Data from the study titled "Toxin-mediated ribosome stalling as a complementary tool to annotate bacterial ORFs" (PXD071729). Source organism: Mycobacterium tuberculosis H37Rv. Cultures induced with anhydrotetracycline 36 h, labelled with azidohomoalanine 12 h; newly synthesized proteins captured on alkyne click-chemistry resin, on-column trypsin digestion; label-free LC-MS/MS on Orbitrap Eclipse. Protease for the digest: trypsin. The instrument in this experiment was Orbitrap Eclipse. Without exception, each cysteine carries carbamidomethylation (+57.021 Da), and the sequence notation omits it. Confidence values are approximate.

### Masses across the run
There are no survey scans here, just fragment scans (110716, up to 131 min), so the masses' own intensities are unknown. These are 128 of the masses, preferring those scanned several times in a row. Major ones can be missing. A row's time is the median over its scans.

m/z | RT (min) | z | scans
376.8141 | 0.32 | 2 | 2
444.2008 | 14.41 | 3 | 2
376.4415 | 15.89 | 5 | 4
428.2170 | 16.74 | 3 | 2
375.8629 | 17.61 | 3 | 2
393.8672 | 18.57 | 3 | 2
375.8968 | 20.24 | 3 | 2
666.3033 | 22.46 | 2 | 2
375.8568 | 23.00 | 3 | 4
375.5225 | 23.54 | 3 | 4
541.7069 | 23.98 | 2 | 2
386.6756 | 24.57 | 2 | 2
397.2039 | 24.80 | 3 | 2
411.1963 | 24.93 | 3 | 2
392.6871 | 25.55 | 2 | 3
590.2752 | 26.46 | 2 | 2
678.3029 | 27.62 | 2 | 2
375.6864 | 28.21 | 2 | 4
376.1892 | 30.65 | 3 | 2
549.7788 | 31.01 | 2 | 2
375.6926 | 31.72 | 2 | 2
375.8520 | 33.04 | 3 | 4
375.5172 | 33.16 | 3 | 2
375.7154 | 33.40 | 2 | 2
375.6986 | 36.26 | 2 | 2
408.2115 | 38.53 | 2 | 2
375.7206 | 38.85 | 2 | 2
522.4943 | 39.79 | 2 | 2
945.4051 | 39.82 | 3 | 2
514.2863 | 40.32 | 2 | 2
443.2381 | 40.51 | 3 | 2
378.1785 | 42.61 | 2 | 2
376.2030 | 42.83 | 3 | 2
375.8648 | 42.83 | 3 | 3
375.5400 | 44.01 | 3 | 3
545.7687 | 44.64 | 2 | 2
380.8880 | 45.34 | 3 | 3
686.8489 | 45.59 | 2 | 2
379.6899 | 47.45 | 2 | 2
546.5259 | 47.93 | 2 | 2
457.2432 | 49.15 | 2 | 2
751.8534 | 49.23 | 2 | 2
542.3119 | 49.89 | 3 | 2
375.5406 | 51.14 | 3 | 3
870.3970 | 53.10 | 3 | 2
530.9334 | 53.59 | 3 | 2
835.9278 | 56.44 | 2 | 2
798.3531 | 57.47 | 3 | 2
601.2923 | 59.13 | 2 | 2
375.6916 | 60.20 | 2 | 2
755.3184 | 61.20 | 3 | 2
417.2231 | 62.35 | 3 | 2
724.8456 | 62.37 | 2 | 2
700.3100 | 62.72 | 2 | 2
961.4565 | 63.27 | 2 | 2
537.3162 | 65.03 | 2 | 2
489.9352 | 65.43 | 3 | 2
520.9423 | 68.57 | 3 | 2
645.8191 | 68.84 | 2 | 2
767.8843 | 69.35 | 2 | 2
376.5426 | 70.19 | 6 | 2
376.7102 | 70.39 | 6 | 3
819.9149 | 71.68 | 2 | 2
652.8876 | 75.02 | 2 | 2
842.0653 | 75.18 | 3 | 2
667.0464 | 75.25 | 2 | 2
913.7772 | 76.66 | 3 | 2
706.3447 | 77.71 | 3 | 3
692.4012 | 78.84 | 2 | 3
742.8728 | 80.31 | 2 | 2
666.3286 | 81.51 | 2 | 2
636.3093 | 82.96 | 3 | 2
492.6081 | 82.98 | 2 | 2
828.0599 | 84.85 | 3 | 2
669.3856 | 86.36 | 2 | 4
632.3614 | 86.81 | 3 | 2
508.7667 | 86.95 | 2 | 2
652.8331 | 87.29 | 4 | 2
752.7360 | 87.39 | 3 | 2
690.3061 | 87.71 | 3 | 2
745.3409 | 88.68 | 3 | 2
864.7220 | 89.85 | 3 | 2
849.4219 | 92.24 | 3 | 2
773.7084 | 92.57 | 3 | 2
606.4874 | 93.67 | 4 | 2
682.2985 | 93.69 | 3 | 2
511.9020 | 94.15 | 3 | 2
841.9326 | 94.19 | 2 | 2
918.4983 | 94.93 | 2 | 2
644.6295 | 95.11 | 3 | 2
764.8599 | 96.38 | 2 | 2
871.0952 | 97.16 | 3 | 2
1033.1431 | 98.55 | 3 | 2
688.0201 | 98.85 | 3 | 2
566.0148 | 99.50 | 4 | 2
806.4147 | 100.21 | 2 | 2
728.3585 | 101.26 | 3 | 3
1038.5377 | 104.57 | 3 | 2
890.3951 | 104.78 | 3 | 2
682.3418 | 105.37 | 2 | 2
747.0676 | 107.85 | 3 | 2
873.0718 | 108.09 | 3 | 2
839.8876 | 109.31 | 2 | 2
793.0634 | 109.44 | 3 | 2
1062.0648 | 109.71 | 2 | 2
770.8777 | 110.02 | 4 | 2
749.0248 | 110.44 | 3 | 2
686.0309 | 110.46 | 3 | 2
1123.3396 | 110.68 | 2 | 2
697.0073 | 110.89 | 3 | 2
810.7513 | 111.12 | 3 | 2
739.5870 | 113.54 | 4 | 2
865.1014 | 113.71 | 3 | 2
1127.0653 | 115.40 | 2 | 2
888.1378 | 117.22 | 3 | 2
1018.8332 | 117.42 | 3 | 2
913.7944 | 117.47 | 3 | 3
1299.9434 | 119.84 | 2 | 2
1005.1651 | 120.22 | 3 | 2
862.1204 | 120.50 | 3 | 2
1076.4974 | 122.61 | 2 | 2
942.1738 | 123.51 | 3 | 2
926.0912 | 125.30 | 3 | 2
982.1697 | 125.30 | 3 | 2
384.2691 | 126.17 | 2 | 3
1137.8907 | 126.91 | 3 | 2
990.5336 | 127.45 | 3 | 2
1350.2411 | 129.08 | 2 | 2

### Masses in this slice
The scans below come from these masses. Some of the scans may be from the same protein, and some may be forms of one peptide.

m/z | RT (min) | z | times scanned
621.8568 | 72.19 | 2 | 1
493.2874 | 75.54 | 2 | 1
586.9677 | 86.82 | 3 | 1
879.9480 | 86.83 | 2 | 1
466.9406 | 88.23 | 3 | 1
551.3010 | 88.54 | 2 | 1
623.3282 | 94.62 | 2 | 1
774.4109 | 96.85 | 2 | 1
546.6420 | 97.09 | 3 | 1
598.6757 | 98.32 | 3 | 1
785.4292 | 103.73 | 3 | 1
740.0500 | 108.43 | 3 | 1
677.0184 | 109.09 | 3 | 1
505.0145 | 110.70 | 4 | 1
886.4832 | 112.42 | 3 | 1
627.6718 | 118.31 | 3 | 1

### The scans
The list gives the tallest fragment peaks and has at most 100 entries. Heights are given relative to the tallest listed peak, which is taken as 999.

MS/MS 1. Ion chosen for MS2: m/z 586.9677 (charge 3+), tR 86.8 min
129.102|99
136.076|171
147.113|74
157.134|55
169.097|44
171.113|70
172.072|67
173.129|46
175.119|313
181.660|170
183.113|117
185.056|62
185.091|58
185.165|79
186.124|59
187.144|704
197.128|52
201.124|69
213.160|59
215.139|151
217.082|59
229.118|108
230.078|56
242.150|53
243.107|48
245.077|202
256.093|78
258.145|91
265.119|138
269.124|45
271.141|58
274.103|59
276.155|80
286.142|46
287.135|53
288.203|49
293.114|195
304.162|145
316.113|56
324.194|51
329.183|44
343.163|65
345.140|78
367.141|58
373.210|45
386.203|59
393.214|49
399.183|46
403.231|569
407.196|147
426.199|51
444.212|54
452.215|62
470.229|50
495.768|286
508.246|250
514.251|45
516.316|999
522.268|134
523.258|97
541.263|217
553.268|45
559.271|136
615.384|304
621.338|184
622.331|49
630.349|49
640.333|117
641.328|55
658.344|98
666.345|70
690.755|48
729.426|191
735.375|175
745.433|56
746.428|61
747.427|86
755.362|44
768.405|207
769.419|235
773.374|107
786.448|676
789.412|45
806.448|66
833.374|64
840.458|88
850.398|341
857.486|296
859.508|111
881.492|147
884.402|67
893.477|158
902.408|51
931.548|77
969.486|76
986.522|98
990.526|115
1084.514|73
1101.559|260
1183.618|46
Candidate sequences:
  TLGTDAVDEAGNVIVER (prob. 99%)
Protein: DNA-directed RNA polymerase subunit beta' (rpoC, P9WGY7)
Identified fragments: 175.119 = y1 | 304.162 = y2 | 403.231 = y3 | 516.316 = y4 | 615.384 = y5 | 729.426 = y6 | 786.448 = y7 | 857.486 = y8 | 986.522 = y9 | 1101.559 = y10 | 215.139 = b2 | 373.210 = b4 | 559.271 = b6 | 658.344 = b7 | 773.374 = b8 | 902.408 = b9 | 287.135 = y2-17 | 386.203 = y3-17 | 769.419 = y7-17 | 840.458 = y8-17 | 735.375 = y14-18^2 | 197.128 = b2-18 | 470.229 = b5-18 | 541.263 = b6-18 | 640.333 = b7-18 | 755.362 = b8-18 | 884.402 = b9-18 | 187.144 = a2 | 630.349 = a7 | 171.113 = internal-LG | 172.072 = internal-GN | 185.165 = internal-VI-28 | 201.124 = internal-VE-28 | 213.160 = internal-VI | 217.082 = internal-TD | 229.118 = internal-VE | 243.107 = internal-AGN | 245.077 = internal-DE | 256.093 = internal-GTD-18 | 271.141 = internal-GNV | 274.103 = internal-GTD | 286.142 = internal-DAV | 316.113 = internal-DEA | 345.140 = internal-GTDA
Likely co-fragmented peptide: YEIFVYSPR/2 at m/z 587.30, with 293.114 = b2 | 522.268 = y4 | 553.268 = b4 | 621.338 = y5 | 768.405 = y6 | 881.492 = y7

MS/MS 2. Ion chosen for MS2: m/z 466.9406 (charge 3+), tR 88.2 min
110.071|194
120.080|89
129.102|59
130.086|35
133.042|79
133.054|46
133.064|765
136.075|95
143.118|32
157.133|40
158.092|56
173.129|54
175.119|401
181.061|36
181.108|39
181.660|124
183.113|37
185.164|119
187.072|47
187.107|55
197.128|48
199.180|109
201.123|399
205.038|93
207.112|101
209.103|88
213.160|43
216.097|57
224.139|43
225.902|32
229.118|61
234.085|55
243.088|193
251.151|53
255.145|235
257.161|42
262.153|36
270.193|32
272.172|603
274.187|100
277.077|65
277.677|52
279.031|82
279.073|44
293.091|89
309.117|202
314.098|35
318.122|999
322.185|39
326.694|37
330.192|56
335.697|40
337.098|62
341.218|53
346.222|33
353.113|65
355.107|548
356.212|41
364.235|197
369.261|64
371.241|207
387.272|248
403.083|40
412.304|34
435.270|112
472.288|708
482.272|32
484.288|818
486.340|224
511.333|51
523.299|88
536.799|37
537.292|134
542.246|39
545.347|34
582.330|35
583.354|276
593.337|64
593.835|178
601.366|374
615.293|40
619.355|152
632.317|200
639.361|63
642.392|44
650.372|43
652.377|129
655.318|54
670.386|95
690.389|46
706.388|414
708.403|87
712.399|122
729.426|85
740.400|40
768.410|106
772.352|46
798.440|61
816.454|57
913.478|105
Candidate sequences:
  RLVDVSQDVIVR (prob. 99%)
Protein: DNA-directed RNA polymerase subunit beta' (rpoC, P9WGY7)
Identified fragments: 175.119 = y1 | 274.187 = y2 | 387.272 = y3 | 486.340 = y4 | 601.366 = y5 | 729.426 = y6 | 816.454 = y7 | 270.193 = b2 | 369.261 = b3 | 484.288 = b4 | 583.354 = b5 | 670.386 = b6 | 335.697 = b6^2 | 798.440 = b7 | 913.478 = b8 | 158.092 = y1-17 | 257.161 = y2-17 | 712.399 = y6-17 | 356.212 = y6-18^2 | 652.377 = b6-18 | 326.694 = b6-18^2 | 642.392 = a6
Likely co-fragmented peptide: LLHAFGECTVPR/3 at m/z 467.24, with 272.172 = y2 | 364.235 = b3 | 371.241 = y3 | 435.270 = b4 | 472.288 = y4 | 632.317 = y5 | 639.361 = b6

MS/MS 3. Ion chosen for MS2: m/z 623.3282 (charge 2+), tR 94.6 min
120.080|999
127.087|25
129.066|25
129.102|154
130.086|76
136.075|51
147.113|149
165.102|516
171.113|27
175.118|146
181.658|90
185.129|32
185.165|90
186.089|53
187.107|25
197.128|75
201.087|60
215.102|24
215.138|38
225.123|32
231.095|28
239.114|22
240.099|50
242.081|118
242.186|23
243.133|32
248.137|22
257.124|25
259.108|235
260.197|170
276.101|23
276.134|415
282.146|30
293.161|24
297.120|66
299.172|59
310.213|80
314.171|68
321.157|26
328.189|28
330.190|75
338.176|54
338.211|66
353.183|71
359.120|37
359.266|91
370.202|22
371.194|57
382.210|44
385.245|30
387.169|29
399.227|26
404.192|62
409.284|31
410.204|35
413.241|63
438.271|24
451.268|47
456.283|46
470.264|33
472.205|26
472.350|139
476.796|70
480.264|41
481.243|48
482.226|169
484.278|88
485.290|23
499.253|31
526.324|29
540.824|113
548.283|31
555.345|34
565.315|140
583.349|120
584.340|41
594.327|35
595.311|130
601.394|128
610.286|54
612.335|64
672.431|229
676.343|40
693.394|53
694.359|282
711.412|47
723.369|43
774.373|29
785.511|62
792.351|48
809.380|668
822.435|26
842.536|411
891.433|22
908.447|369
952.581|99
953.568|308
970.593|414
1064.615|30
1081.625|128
Candidate sequences:
  [Gln->pyro-Glu]-QLIVDENLYR (prob. 99%)
Protein: DNA-directed RNA polymerase subunit beta' (rpoC, P9WGY7)
Identified fragments: 175.118 = y1 | 338.176 = y2 | 451.268 = y3 | 565.315 = y4 | 694.359 = y5 | 809.380 = y6 | 908.447 = y7 | 225.123 = b2 | 338.211 = b3 | 321.157 = y2-17 | 548.283 = y4-17 | 676.343 = y5-18 | 792.351 = y6-17 | 891.433 = b8-17 | 197.128 = a2 | 310.213 = a3 | 328.189 = internal-IVD | 359.120 = internal-DEN | 472.205 = internal-DENL | 136.075 = imm(Y)
Likely co-fragmented peptide: FQQGLAELVIK/2 at m/z 623.36, with 147.113 = y1 | 260.197 = y2 | 276.134 = b2 | 359.266 = y3 | 404.192 = b3 | 472.350 = y4 | 601.394 = y5 | 672.431 = y6 | 785.511 = y7 | 842.536 = y8 | 970.593 = y9

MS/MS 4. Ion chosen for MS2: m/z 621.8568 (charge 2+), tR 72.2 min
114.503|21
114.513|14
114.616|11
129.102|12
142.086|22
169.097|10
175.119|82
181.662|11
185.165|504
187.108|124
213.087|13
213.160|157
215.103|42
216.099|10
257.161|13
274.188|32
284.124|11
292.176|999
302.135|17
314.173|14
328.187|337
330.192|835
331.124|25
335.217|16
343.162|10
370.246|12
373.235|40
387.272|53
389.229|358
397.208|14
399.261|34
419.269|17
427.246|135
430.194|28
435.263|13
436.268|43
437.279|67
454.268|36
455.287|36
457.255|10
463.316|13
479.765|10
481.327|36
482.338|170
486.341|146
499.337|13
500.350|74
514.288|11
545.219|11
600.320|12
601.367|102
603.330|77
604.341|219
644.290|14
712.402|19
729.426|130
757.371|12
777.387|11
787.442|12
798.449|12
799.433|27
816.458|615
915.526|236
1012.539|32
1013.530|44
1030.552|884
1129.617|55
Compared with scan 2, the neutral mass is about 156.10 Da lighter. Shared peaks include that scan's y1, y2, y3, y4, y5, y6 and y7. Moved by the same mass: scan 2's b3 to 213.160 (b2 here), b4 to 328.187 (b3 here), b6 to 514.288 (b5 here), b8 to 757.371 (b7 here).
Candidate sequences:
  LVDVSQDVIVR (prob. 99%)
Protein: DNA-directed RNA polymerase subunit beta' (rpoC, P9WGY7)
Identified fragments: 175.119 = y1 | 274.188 = y2 | 387.272 = y3 | 486.341 = y4 | 601.367 = y5 | 729.426 = y6 | 816.458 = y7 | 915.526 = y8 | 1030.552 = y9 | 1129.617 = y10 | 213.160 = b2 | 328.187 = b3 | 514.288 = b5 | 757.371 = b7 | 257.161 = y2-17 | 370.246 = y3-17 | 712.402 = y6-17 | 798.449 = y7-18 | 799.433 = y7-17 | 1012.539 = y9-18 | 1013.530 = y9-17 | 185.165 = a2 | 169.097 = internal-VS-18 | 187.108 = internal-VS | 215.103 = internal-VD | 216.099 = internal-SQ | 284.124 = internal-DVS-18 | 302.135 = internal-DVS | 314.173 = internal-VDV | 331.124 = internal-SQD | 343.162 = internal-QDV | 430.194 = internal-DVSQ

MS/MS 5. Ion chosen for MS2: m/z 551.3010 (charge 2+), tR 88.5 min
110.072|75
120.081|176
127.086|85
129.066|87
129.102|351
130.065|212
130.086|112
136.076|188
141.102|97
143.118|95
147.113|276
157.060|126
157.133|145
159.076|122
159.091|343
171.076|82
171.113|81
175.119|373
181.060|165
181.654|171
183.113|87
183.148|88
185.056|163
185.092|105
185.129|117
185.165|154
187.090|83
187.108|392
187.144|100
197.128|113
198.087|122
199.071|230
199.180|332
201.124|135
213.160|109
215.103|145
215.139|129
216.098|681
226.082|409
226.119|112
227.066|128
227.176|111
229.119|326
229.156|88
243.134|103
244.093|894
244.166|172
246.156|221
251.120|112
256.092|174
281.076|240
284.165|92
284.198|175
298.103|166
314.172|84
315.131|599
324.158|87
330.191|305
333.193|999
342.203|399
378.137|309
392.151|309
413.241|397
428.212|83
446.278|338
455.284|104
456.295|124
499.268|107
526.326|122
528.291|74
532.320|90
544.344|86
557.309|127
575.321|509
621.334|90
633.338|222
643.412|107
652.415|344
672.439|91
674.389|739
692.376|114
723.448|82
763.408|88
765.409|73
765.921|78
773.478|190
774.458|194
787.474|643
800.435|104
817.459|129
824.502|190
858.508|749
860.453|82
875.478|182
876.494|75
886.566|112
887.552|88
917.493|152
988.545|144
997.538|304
Candidate sequences:
  NEALVEIWK (prob. 99%)
Protein: DNA-directed RNA polymerase subunit beta' (rpoC, P9WGY7)
Identified fragments: 147.113 = y1 | 333.193 = y2 | 446.278 = y3 | 575.321 = y4 | 674.389 = y5 | 787.474 = y6 | 858.508 = y7 | 244.093 = b2 | 315.131 = b3 | 428.212 = b4 | 129.102 = y1-18 | 130.086 = y1-17 | 557.309 = y4-18 | 226.082 = b2-18 | 227.066 = b2-17 | 298.103 = b3-17 | 216.098 = a2 | 284.198 = internal-ALV | 314.172 = internal-EAL | 342.203 = internal-LVE | 413.241 = internal-EALV | 455.284 = internal-LVEI | 159.091 = imm(W)

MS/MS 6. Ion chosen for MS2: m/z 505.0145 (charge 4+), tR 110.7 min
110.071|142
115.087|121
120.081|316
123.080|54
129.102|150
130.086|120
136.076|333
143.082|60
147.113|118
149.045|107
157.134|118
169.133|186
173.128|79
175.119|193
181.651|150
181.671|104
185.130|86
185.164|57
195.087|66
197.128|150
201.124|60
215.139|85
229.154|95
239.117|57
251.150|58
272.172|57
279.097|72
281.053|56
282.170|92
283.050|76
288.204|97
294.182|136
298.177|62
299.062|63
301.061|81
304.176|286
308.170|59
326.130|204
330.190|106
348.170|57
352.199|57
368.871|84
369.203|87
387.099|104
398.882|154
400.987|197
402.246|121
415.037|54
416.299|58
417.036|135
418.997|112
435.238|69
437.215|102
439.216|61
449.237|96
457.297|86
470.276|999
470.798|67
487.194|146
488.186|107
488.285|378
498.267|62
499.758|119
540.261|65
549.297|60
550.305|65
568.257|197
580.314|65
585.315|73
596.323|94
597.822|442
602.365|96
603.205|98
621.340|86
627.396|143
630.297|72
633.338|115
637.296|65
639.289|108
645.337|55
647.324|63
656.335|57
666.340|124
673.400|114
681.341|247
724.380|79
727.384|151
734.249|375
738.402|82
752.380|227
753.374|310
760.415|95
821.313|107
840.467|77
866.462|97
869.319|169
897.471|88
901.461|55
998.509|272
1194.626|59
Candidate sequences:
  MGHIELAAPVTHIW[Trp->Kynurenin]YFK (prob. 85%)
Protein: DNA-directed RNA polymerase subunit beta' (rpoC, P9WGY7)
Identified fragments: 147.113 = y1 | 294.182 = y2 | 647.324 = y4 | 760.415 = y5 | 897.471 = y6 | 449.237 = y6^2 | 998.509 = y7 | 499.758 = y7^2 | 549.297 = y8^2 | 1194.626 = y9 | 597.822 = y9^2 | 398.882 = y9^3 | 633.338 = y10^2 | 326.130 = b3 | 439.216 = b4 | 568.257 = b5 | 681.341 = b6 | 752.380 = b7 | 129.102 = y1-18 | 130.086 = y1-17 | 630.297 = y4-17 | 540.261 = a5 | 724.380 = a7 | 298.177 = internal-PVT | 352.199 = internal-THI | 435.238 = internal-PVTH | 437.215 = internal-GHIE | 738.402 = internal-PVTHIW[Trp->Kynurenin] | 110.071 = imm(H) | 120.081 = imm(F) | 136.076 = imm(Y)

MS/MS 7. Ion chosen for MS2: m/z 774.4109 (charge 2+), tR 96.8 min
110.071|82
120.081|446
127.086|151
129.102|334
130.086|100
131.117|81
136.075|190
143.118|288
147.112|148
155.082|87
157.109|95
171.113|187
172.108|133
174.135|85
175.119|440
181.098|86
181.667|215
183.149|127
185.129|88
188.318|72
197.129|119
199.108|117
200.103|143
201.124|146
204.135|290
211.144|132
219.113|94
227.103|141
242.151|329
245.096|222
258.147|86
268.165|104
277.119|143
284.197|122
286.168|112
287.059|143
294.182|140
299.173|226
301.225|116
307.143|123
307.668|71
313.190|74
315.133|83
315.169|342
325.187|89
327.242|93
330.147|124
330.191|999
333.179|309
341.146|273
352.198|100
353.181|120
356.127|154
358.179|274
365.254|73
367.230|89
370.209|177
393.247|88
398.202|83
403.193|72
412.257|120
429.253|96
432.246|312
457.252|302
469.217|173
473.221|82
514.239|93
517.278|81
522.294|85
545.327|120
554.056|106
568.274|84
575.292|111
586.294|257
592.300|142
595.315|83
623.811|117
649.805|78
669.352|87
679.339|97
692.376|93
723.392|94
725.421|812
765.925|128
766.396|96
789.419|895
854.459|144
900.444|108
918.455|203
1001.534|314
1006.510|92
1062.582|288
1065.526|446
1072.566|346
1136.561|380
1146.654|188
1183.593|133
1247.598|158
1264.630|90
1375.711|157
Candidate sequences:
  LGIQAFEPM[Oxidation]LVEGK (prob. 99%)
Protein: DNA-directed RNA polymerase subunit beta' (rpoC, P9WGY7)
Identified fragments: 147.112 = y1 | 204.135 = y2 | 333.179 = y3 | 432.246 = y4 | 545.327 = y5 | 692.376 = y6 | 789.419 = y7 | 918.455 = y8 | 1065.526 = y9 | 1136.561 = y10 | 1264.630 = y11 | 171.113 = b2 | 284.197 = b3 | 412.257 = b4 | 129.102 = y1-18 | 130.086 = y1-17 | 315.169 = y3-18 | 725.421 = y7-64 | 854.459 = y8-64 | 900.444 = y8-18 | 1001.534 = y9-64 | 1072.566 = y10-64 | 1247.598 = y11-17 | 623.811 = y11-18^2 | 143.118 = a2 | 299.173 = internal-GIQ | 313.190 = internal-IQA | 358.179 = internal-PM[Oxidation]L | 370.209 = internal-GIQA | 457.252 = internal-PM[Oxidation]LV | 586.294 = internal-PM[Oxidation]LVE | 120.081 = imm(F)

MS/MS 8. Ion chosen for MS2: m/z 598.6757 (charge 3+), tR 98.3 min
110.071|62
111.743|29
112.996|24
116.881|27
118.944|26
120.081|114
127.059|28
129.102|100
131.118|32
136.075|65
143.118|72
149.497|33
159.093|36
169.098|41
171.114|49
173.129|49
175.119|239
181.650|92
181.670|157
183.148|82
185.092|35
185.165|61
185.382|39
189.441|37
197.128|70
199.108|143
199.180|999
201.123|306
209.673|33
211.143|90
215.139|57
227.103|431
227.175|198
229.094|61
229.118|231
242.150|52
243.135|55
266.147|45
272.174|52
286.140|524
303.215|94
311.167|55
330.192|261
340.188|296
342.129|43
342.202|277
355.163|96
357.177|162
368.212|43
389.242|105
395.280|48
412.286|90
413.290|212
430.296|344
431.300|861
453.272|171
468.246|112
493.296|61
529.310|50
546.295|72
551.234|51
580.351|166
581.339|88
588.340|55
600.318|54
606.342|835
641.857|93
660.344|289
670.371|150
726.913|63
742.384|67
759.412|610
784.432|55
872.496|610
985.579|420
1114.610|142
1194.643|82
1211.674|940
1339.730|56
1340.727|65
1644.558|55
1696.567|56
Candidate sequences:
  LIDLGAPEIIVNNEKR (prob. 99%)
Protein: DNA-directed RNA polymerase subunit beta' (rpoC, P9WGY7)
Identified fragments: 175.119 = y1 | 303.215 = y2 | 546.295 = y4 | 660.344 = y5 | 759.412 = y6 | 872.496 = y7 | 985.579 = y8 | 493.296 = y8^2 | 1211.674 = y10 | 606.342 = y10^2 | 641.857 = y11^2 | 1339.730 = y12 | 670.371 = y12^2 | 726.913 = y13^2 | 784.432 = y14^2 | 227.175 = b2 | 342.202 = b3 | 742.384 = y6-17 | 1194.643 = y10-17 | 199.180 = a2 | 143.118 = internal-LG-28 | 169.098 = internal-AP | 171.114 = internal-LG | 199.108 = internal-PE-28 | 201.123 = internal-ID-28 | 215.139 = internal-EI-28 | 227.103 = internal-PE | 229.094 = internal-NN | 229.118 = internal-ID | 242.150 = internal-LGA | 243.135 = internal-EI | 286.140 = internal-DLG | 340.188 = internal-PEI | 355.163 = internal-GAPE | 357.177 = internal-DLGA | 453.272 = internal-PEII | 1340.727 = y12 isotope

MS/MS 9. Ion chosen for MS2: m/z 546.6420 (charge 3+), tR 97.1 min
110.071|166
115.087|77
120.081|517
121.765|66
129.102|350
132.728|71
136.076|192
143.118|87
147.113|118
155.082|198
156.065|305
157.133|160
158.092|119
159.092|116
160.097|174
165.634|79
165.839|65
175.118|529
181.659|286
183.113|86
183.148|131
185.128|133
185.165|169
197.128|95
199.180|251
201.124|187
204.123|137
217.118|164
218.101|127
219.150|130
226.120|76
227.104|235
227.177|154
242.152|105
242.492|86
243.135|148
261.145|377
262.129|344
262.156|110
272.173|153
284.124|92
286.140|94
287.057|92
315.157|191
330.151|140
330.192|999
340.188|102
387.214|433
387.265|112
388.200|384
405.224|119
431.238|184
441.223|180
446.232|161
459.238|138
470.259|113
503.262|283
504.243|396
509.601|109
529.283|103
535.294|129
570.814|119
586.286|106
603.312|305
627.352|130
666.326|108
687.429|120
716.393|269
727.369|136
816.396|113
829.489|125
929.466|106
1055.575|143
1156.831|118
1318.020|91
Against scan 8, this peptide measures about 156.10 Da lighter. Shared peaks include that scan's b2. Moved by the same mass: that scan's y2 to 147.113 (y1 here), y5 to 504.243 (y4 here), y6 to 603.312 (y5 here), y7 to 716.393 (y6 here), y8 to 829.489 (y7 here).
Candidate sequences:
  LIDLGAPEIIVNNEK (prob. 90%)
Protein: DNA-directed RNA polymerase subunit beta' (rpoC, P9WGY7)
Identified fragments: 147.113 = y1 | 504.243 = y4 | 603.312 = y5 | 716.393 = y6 | 829.489 = y7 | 1055.575 = y9 | 227.177 = b2 | 129.102 = y1-18 | 586.286 = y5-17 | 199.180 = a2

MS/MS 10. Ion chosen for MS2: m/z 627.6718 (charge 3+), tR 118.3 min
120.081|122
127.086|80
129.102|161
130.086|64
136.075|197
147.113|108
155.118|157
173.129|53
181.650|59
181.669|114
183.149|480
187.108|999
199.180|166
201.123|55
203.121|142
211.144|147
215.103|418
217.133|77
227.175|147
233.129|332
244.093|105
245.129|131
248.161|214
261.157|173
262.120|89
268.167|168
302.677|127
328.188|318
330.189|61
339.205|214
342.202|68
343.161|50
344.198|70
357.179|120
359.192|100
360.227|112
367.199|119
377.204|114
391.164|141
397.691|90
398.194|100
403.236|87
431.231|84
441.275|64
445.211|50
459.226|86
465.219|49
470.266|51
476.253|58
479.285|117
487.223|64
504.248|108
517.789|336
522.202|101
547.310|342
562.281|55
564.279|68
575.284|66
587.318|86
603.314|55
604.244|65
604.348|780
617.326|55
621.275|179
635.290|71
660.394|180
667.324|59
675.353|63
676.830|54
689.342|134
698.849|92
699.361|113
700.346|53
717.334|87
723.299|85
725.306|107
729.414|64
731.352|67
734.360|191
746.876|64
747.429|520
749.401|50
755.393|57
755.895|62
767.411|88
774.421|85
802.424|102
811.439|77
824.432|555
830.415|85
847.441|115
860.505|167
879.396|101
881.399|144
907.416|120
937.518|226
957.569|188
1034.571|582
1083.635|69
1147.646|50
Candidate sequences:
  VMFNELLPLGYPFVNK (prob. 99%)
Protein: DNA-directed RNA polymerase subunit beta' (rpoC, P9WGY7)
Identified fragments: 147.113 = y1 | 261.157 = y2 | 360.227 = y3 | 604.348 = y5 | 302.677 = y5^2 | 767.411 = y6 | 824.432 = y7 | 937.518 = y8 | 1034.571 = y9 | 517.789 = y9^2 | 1147.646 = y10 | 621.275 = b5 | 734.360 = b6 | 847.441 = b7 | 129.102 = y1-18 | 130.086 = y1-17 | 587.318 = y5-17 | 604.244 = b5-17 | 717.334 = b6-17 | 830.415 = b7-17 | 203.121 = a2 | 268.167 = internal-PLG | 344.198 = internal-PFV | 357.179 = internal-NEL | 391.164 = internal-FNE | 431.231 = internal-PLGY | 470.266 = internal-NELL | 504.248 = internal-FNEL | 522.202 = internal-MFNE | 675.353 = internal-PLGYPF | 120.081 = imm(F) | 136.075 = imm(Y)

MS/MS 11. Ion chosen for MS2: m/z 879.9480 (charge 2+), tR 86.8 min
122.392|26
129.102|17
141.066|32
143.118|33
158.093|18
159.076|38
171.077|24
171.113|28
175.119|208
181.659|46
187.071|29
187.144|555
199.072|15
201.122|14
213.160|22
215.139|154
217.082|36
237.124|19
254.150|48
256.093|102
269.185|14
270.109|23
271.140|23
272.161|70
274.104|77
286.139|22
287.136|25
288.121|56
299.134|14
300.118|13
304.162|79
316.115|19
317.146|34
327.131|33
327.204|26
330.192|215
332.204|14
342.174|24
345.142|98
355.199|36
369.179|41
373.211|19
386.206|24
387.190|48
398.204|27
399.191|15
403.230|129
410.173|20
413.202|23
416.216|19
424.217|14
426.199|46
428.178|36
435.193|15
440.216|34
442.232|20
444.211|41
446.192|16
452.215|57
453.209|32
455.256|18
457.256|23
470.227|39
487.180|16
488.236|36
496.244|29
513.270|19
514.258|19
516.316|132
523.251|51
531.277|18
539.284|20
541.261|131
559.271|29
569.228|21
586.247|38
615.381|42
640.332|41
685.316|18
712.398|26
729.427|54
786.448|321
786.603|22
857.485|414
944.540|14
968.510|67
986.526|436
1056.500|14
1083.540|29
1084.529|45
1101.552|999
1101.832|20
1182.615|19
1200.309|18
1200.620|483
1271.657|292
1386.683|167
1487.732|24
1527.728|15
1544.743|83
The same neutral mass as scan 1, in a different charge state and at about the same time. The peaks in common include scan 1's y3, y4, y5, y6, y7, y8, y9 and y10.
Candidate sequences:
  TLGTDAVDEAGNVIVER (prob. 99%)
Protein: DNA-directed RNA polymerase subunit beta' (rpoC, P9WGY7)
Identified fragments: 175.119 = y1 | 304.162 = y2 | 403.230 = y3 | 516.316 = y4 | 615.381 = y5 | 729.427 = y6 | 786.448 = y7 | 857.485 = y8 | 986.526 = y9 | 1101.552 = y10 | 1200.620 = y11 | 1271.657 = y12 | 1386.683 = y13 | 1487.732 = y14 | 1544.743 = y15 | 215.139 = b2 | 272.161 = b3 | 373.211 = b4 | 488.236 = b5 | 559.271 = b6 | 158.093 = y1-17 | 287.136 = y2-17 | 386.206 = y3-17 | 712.398 = y6-17 | 968.510 = y9-18 | 1083.540 = y10-18 | 1084.529 = y10-17 | 1182.615 = y11-18 | 1527.728 = y15-17 | 254.150 = b3-18 | 355.199 = b4-18 | 470.227 = b5-18 | 541.261 = b6-18 | 640.332 = b7-18 | 187.144 = a2 | 531.277 = a6 | 141.066 = internal-GT-18 | 143.118 = internal-LG-28 | 159.076 = internal-GT | 171.113 = internal-LG | 187.071 = internal-DA | 199.072 = internal-TD-18 | 213.160 = internal-VI | 217.082 = internal-TD | 256.093 = internal-GTD-18 | 270.109 = internal-TDA-18 | 271.140 = internal-GNV | 274.104 = internal-GTD | 286.139 = internal-DAV | 288.121 = internal-TDA | 316.115 = internal-DEA | 327.204 = internal-NVI | 345.142 = internal-GTDA | 387.190 = internal-LGTD

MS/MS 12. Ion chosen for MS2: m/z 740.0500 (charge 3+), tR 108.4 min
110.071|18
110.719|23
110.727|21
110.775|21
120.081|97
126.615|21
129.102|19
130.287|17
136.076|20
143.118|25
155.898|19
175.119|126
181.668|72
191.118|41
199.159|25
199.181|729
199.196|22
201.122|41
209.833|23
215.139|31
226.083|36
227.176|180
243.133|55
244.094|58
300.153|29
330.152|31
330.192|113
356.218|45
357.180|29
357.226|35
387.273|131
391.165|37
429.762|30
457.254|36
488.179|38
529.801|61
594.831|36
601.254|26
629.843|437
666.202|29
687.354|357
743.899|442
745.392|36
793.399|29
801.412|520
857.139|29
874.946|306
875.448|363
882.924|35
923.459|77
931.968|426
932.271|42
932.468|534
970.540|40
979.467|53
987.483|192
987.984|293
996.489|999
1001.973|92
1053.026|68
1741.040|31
Candidate sequences:
  LIENFDIDAEAESLRDVIR (prob. 99%)
Protein: DNA-directed RNA polymerase subunit beta' (rpoC, P9WGY7)
Identified fragments: 175.119 = y1 | 387.273 = y3 | 429.762 = y7^2 | 529.801 = y9^2 | 629.843 = y11^2 | 687.354 = y12^2 | 743.899 = y13^2 | 801.412 = y14^2 | 874.946 = y15^2 | 931.968 = y16^2 | 996.489 = y17^2 | 1053.026 = y18^2 | 227.176 = b2 | 356.218 = b3 | 970.540 = y8-17 | 923.459 = y16-17^2 | 987.483 = y17-18^2 | 987.984 = y17-17^2 | 199.181 = a2 | 201.122 = internal-SL | 215.139 = internal-IE-28 | 226.083 = internal-EN-18 | 243.133 = internal-IE | 244.094 = internal-EN | 357.180 = internal-IEN | 357.226 = internal-SLR | 391.165 = internal-ENF | 120.081 = imm(F) | 875.448 = y15^2 isotope | 932.468 = y16^2 isotope

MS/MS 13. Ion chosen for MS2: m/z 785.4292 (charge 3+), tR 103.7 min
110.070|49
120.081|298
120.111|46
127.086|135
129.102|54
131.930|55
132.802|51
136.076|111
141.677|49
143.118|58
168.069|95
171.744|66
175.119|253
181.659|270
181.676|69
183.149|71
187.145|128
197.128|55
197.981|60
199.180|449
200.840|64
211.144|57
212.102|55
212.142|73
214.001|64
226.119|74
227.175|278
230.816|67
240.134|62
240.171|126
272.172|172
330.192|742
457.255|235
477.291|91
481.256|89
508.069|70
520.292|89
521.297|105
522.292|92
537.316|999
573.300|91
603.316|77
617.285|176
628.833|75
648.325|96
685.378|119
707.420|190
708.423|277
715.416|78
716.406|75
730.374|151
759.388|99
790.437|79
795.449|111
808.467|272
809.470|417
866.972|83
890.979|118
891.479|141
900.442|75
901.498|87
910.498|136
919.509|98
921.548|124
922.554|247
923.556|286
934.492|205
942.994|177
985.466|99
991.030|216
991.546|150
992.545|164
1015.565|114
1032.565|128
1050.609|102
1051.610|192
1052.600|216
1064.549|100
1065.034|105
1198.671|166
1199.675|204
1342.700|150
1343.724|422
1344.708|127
Candidate sequences:
  ILM[Oxidation]LSSNNILSPASGRPLAMPR (prob. 90%)
Protein: DNA-directed RNA polymerase subunit beta' (rpoC, P9WGY7)
Identified fragments: 175.119 = y1 | 272.172 = y2 | 790.437 = y15^2 | 890.979 = y17^2 | 934.492 = y18^2 | 991.030 = y19^2 | 1064.549 = y20^2 | 227.175 = b2 | 1051.610 = b10-64 | 199.180 = a2 | 891.479 = y17^2 isotope
Likely co-fragmented peptide: LLGSFELTGIPPAPR/2 at m/z 784.45, with 537.316 = y5 | 707.420 = y7 | 808.467 = y8 | 921.548 = y9

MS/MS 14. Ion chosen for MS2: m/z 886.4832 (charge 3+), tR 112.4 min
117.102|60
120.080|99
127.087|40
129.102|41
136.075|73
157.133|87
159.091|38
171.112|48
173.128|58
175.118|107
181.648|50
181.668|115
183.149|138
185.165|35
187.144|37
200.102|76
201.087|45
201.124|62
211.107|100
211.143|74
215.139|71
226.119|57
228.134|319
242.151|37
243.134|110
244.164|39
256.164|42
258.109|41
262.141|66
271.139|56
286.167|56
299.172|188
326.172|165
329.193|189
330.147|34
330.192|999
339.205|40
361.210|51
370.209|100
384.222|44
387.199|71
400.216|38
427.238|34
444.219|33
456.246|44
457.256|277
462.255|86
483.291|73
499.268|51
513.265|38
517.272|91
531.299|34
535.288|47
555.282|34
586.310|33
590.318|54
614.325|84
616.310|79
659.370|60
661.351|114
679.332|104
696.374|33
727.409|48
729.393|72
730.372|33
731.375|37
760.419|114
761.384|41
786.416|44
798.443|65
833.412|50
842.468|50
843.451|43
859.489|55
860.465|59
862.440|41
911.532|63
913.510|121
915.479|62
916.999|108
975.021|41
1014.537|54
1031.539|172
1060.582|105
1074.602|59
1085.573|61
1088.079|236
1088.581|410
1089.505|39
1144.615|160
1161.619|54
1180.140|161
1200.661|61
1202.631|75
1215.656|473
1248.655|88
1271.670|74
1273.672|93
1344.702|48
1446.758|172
Candidate sequences:
  VQAAIINDLAERYPMIVVAQTVDK (prob. 99%)
Protein: DNA-directed RNA polymerase subunit beta' (rpoC, P9WGY7)
Identified fragments: 262.141 = y2 | 361.210 = y3 | 462.255 = y4 | 590.318 = y5 | 661.351 = y6 | 760.419 = y7 | 859.489 = y8 | 1200.661 = y11 | 860.465 = y15^2 | 916.999 = y16^2 | 1031.539 = y18^2 | 1088.079 = y19^2 | 1144.615 = y20^2 | 1180.140 = y21^2 | 1215.656 = y22^2 | 228.134 = b2 | 299.172 = b3 | 370.209 = b4 | 483.291 = b5 | 729.393 = b13^2 | 843.451 = b15^2 | 129.102 = y1-18 | 842.468 = y8-17 | 211.107 = b2-17 | 256.164 = internal-AAI | 271.139 = internal-QAA | 384.222 = internal-QAAI | 400.216 = internal-VAQT | 456.246 = internal-IIND | 136.075 = imm(Y) | 1088.581 = y19^2 isotope

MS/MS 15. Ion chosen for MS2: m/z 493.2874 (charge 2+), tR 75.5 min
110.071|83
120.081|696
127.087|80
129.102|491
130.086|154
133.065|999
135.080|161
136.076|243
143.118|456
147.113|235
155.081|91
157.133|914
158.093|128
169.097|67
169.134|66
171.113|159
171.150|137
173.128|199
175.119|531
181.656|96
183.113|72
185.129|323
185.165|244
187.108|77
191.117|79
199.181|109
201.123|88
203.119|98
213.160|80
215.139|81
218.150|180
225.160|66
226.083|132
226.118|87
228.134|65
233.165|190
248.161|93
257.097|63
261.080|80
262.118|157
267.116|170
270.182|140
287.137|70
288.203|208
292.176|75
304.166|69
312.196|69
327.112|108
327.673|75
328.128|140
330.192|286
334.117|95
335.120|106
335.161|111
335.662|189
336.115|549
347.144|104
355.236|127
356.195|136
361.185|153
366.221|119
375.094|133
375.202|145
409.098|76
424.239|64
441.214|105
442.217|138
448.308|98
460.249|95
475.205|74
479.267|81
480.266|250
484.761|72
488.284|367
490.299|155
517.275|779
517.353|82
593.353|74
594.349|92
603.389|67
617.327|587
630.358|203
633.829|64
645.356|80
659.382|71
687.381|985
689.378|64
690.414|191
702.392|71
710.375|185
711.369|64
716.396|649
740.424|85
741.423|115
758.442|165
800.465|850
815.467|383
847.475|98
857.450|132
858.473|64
Candidate sequences:
  GIVVELAER (prob. 99%)
Protein: DNA-directed RNA polymerase subunit beta' (rpoC, P9WGY7)
Identified fragments: 175.119 = y1 | 304.166 = y2 | 375.202 = y3 | 488.284 = y4 | 617.327 = y5 | 716.396 = y6 | 815.467 = y7 | 171.113 = b2 | 270.182 = b3 | 158.093 = y1-17 | 287.137 = y2-17 | 143.118 = a2
Likely co-fragmented peptide: AILGIGVGER/2 at m/z 492.80, with 185.129 = b2 | 355.236 = b4 | 361.185 = y3 | 460.249 = y4 | 517.275 = y5 | 630.358 = y6 | 687.381 = y7 | 800.465 = y8

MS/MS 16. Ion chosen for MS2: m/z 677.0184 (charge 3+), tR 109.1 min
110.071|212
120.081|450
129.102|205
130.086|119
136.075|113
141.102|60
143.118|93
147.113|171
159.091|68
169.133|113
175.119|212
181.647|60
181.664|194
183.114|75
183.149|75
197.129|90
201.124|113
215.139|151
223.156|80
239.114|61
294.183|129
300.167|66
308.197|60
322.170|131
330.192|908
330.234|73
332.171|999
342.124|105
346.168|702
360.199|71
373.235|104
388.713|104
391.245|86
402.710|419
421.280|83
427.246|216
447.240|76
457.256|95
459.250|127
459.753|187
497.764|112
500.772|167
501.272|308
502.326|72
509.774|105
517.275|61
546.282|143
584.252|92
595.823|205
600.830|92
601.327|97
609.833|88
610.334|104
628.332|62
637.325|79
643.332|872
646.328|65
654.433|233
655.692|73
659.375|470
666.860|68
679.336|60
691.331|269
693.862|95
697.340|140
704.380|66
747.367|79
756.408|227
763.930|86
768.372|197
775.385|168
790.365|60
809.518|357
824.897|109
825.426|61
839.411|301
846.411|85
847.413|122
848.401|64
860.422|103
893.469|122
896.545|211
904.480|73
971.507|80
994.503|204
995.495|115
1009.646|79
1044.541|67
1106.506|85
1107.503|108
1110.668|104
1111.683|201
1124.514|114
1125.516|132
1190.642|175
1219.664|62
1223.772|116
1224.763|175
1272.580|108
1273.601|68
Candidate sequences:
  M[Oxidation]GHIELAAPVTHIWYFK (prob. 99%)
Protein: DNA-directed RNA polymerase subunit beta' (rpoC, P9WGY7)
Identified fragments: 147.113 = y1 | 294.183 = y2 | 643.332 = y4 | 322.170 = y4^2 | 756.408 = y5 | 893.469 = y6 | 447.240 = y6^2 | 994.503 = y7 | 497.764 = y7^2 | 1190.642 = y9 | 595.823 = y9^2 | 666.860 = y11^2 | 342.124 = b3 | 584.252 = b5 | 697.340 = b6 | 768.372 = b7 | 839.411 = b8 | 637.325 = b12^2 | 693.862 = b13^2 | 129.102 = y1-18 | 130.086 = y1-17 | 904.480 = y15-17^2 | 679.336 = b6-18 | 704.380 = b7-64 | 110.071 = imm(H) | 120.081 = imm(F) | 136.075 = imm(Y) | 159.091 = imm(W)
Likely co-fragmented peptide: GRENPHILTLSPPILLEK/3 at m/z 676.39, with 502.326 = y4 | 691.331 = b6 | 809.518 = y7 | 896.545 = y8 | 1223.772 = y11

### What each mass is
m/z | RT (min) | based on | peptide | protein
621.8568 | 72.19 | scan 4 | LVDVSQDVIVR | rpoC
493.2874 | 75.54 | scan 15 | GIVVELAER | rpoC
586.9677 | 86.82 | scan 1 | TLGTDAVDEAGNVIVER | rpoC
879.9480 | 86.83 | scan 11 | TLGTDAVDEAGNVIVER | rpoC
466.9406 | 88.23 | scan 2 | RLVDVSQDVIVR | rpoC
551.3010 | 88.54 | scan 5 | NEALVEIWK | rpoC
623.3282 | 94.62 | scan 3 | [Gln->pyro-Glu]-QLIVDENLYR | rpoC
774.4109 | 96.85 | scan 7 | LGIQAFEPM[Oxidation]LVEGK | rpoC
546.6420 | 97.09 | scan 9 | LIDLGAPEIIVNNEK | rpoC
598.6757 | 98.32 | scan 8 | LIDLGAPEIIVNNEKR | rpoC
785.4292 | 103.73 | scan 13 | ILM[Oxidation]LSSNNILSPASGRPLAMPR | rpoC
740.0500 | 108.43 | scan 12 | LIENFDIDAEAESLRDVIR | rpoC
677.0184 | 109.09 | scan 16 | M[Oxidation]GHIELAAPVTHIWYFK | rpoC
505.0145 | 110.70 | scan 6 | MGHIELAAPVTHIW[Trp->Kynurenin]YFK | rpoC
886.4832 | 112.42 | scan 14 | VQAAIINDLAERYPMIVVAQTVDK | rpoC
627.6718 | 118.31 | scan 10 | VMFNELLPLGYPFVNK | rpoC

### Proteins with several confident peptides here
- Scans 1, 2, 3, 4, 5, 6, 7, 8, 9, 10, 11, 12, 13, 14, 15 and 16: 14 peptides of DNA-directed RNA polymerase subunit beta' (rpoC, P9WGY7). These scans cover residues 92-108, 233-242, 264-282, 357-372, 507-520, 557-578, 671-686, 692-715, 771-779, 876-887, 896-904 and 924-940 of its 1316 residues.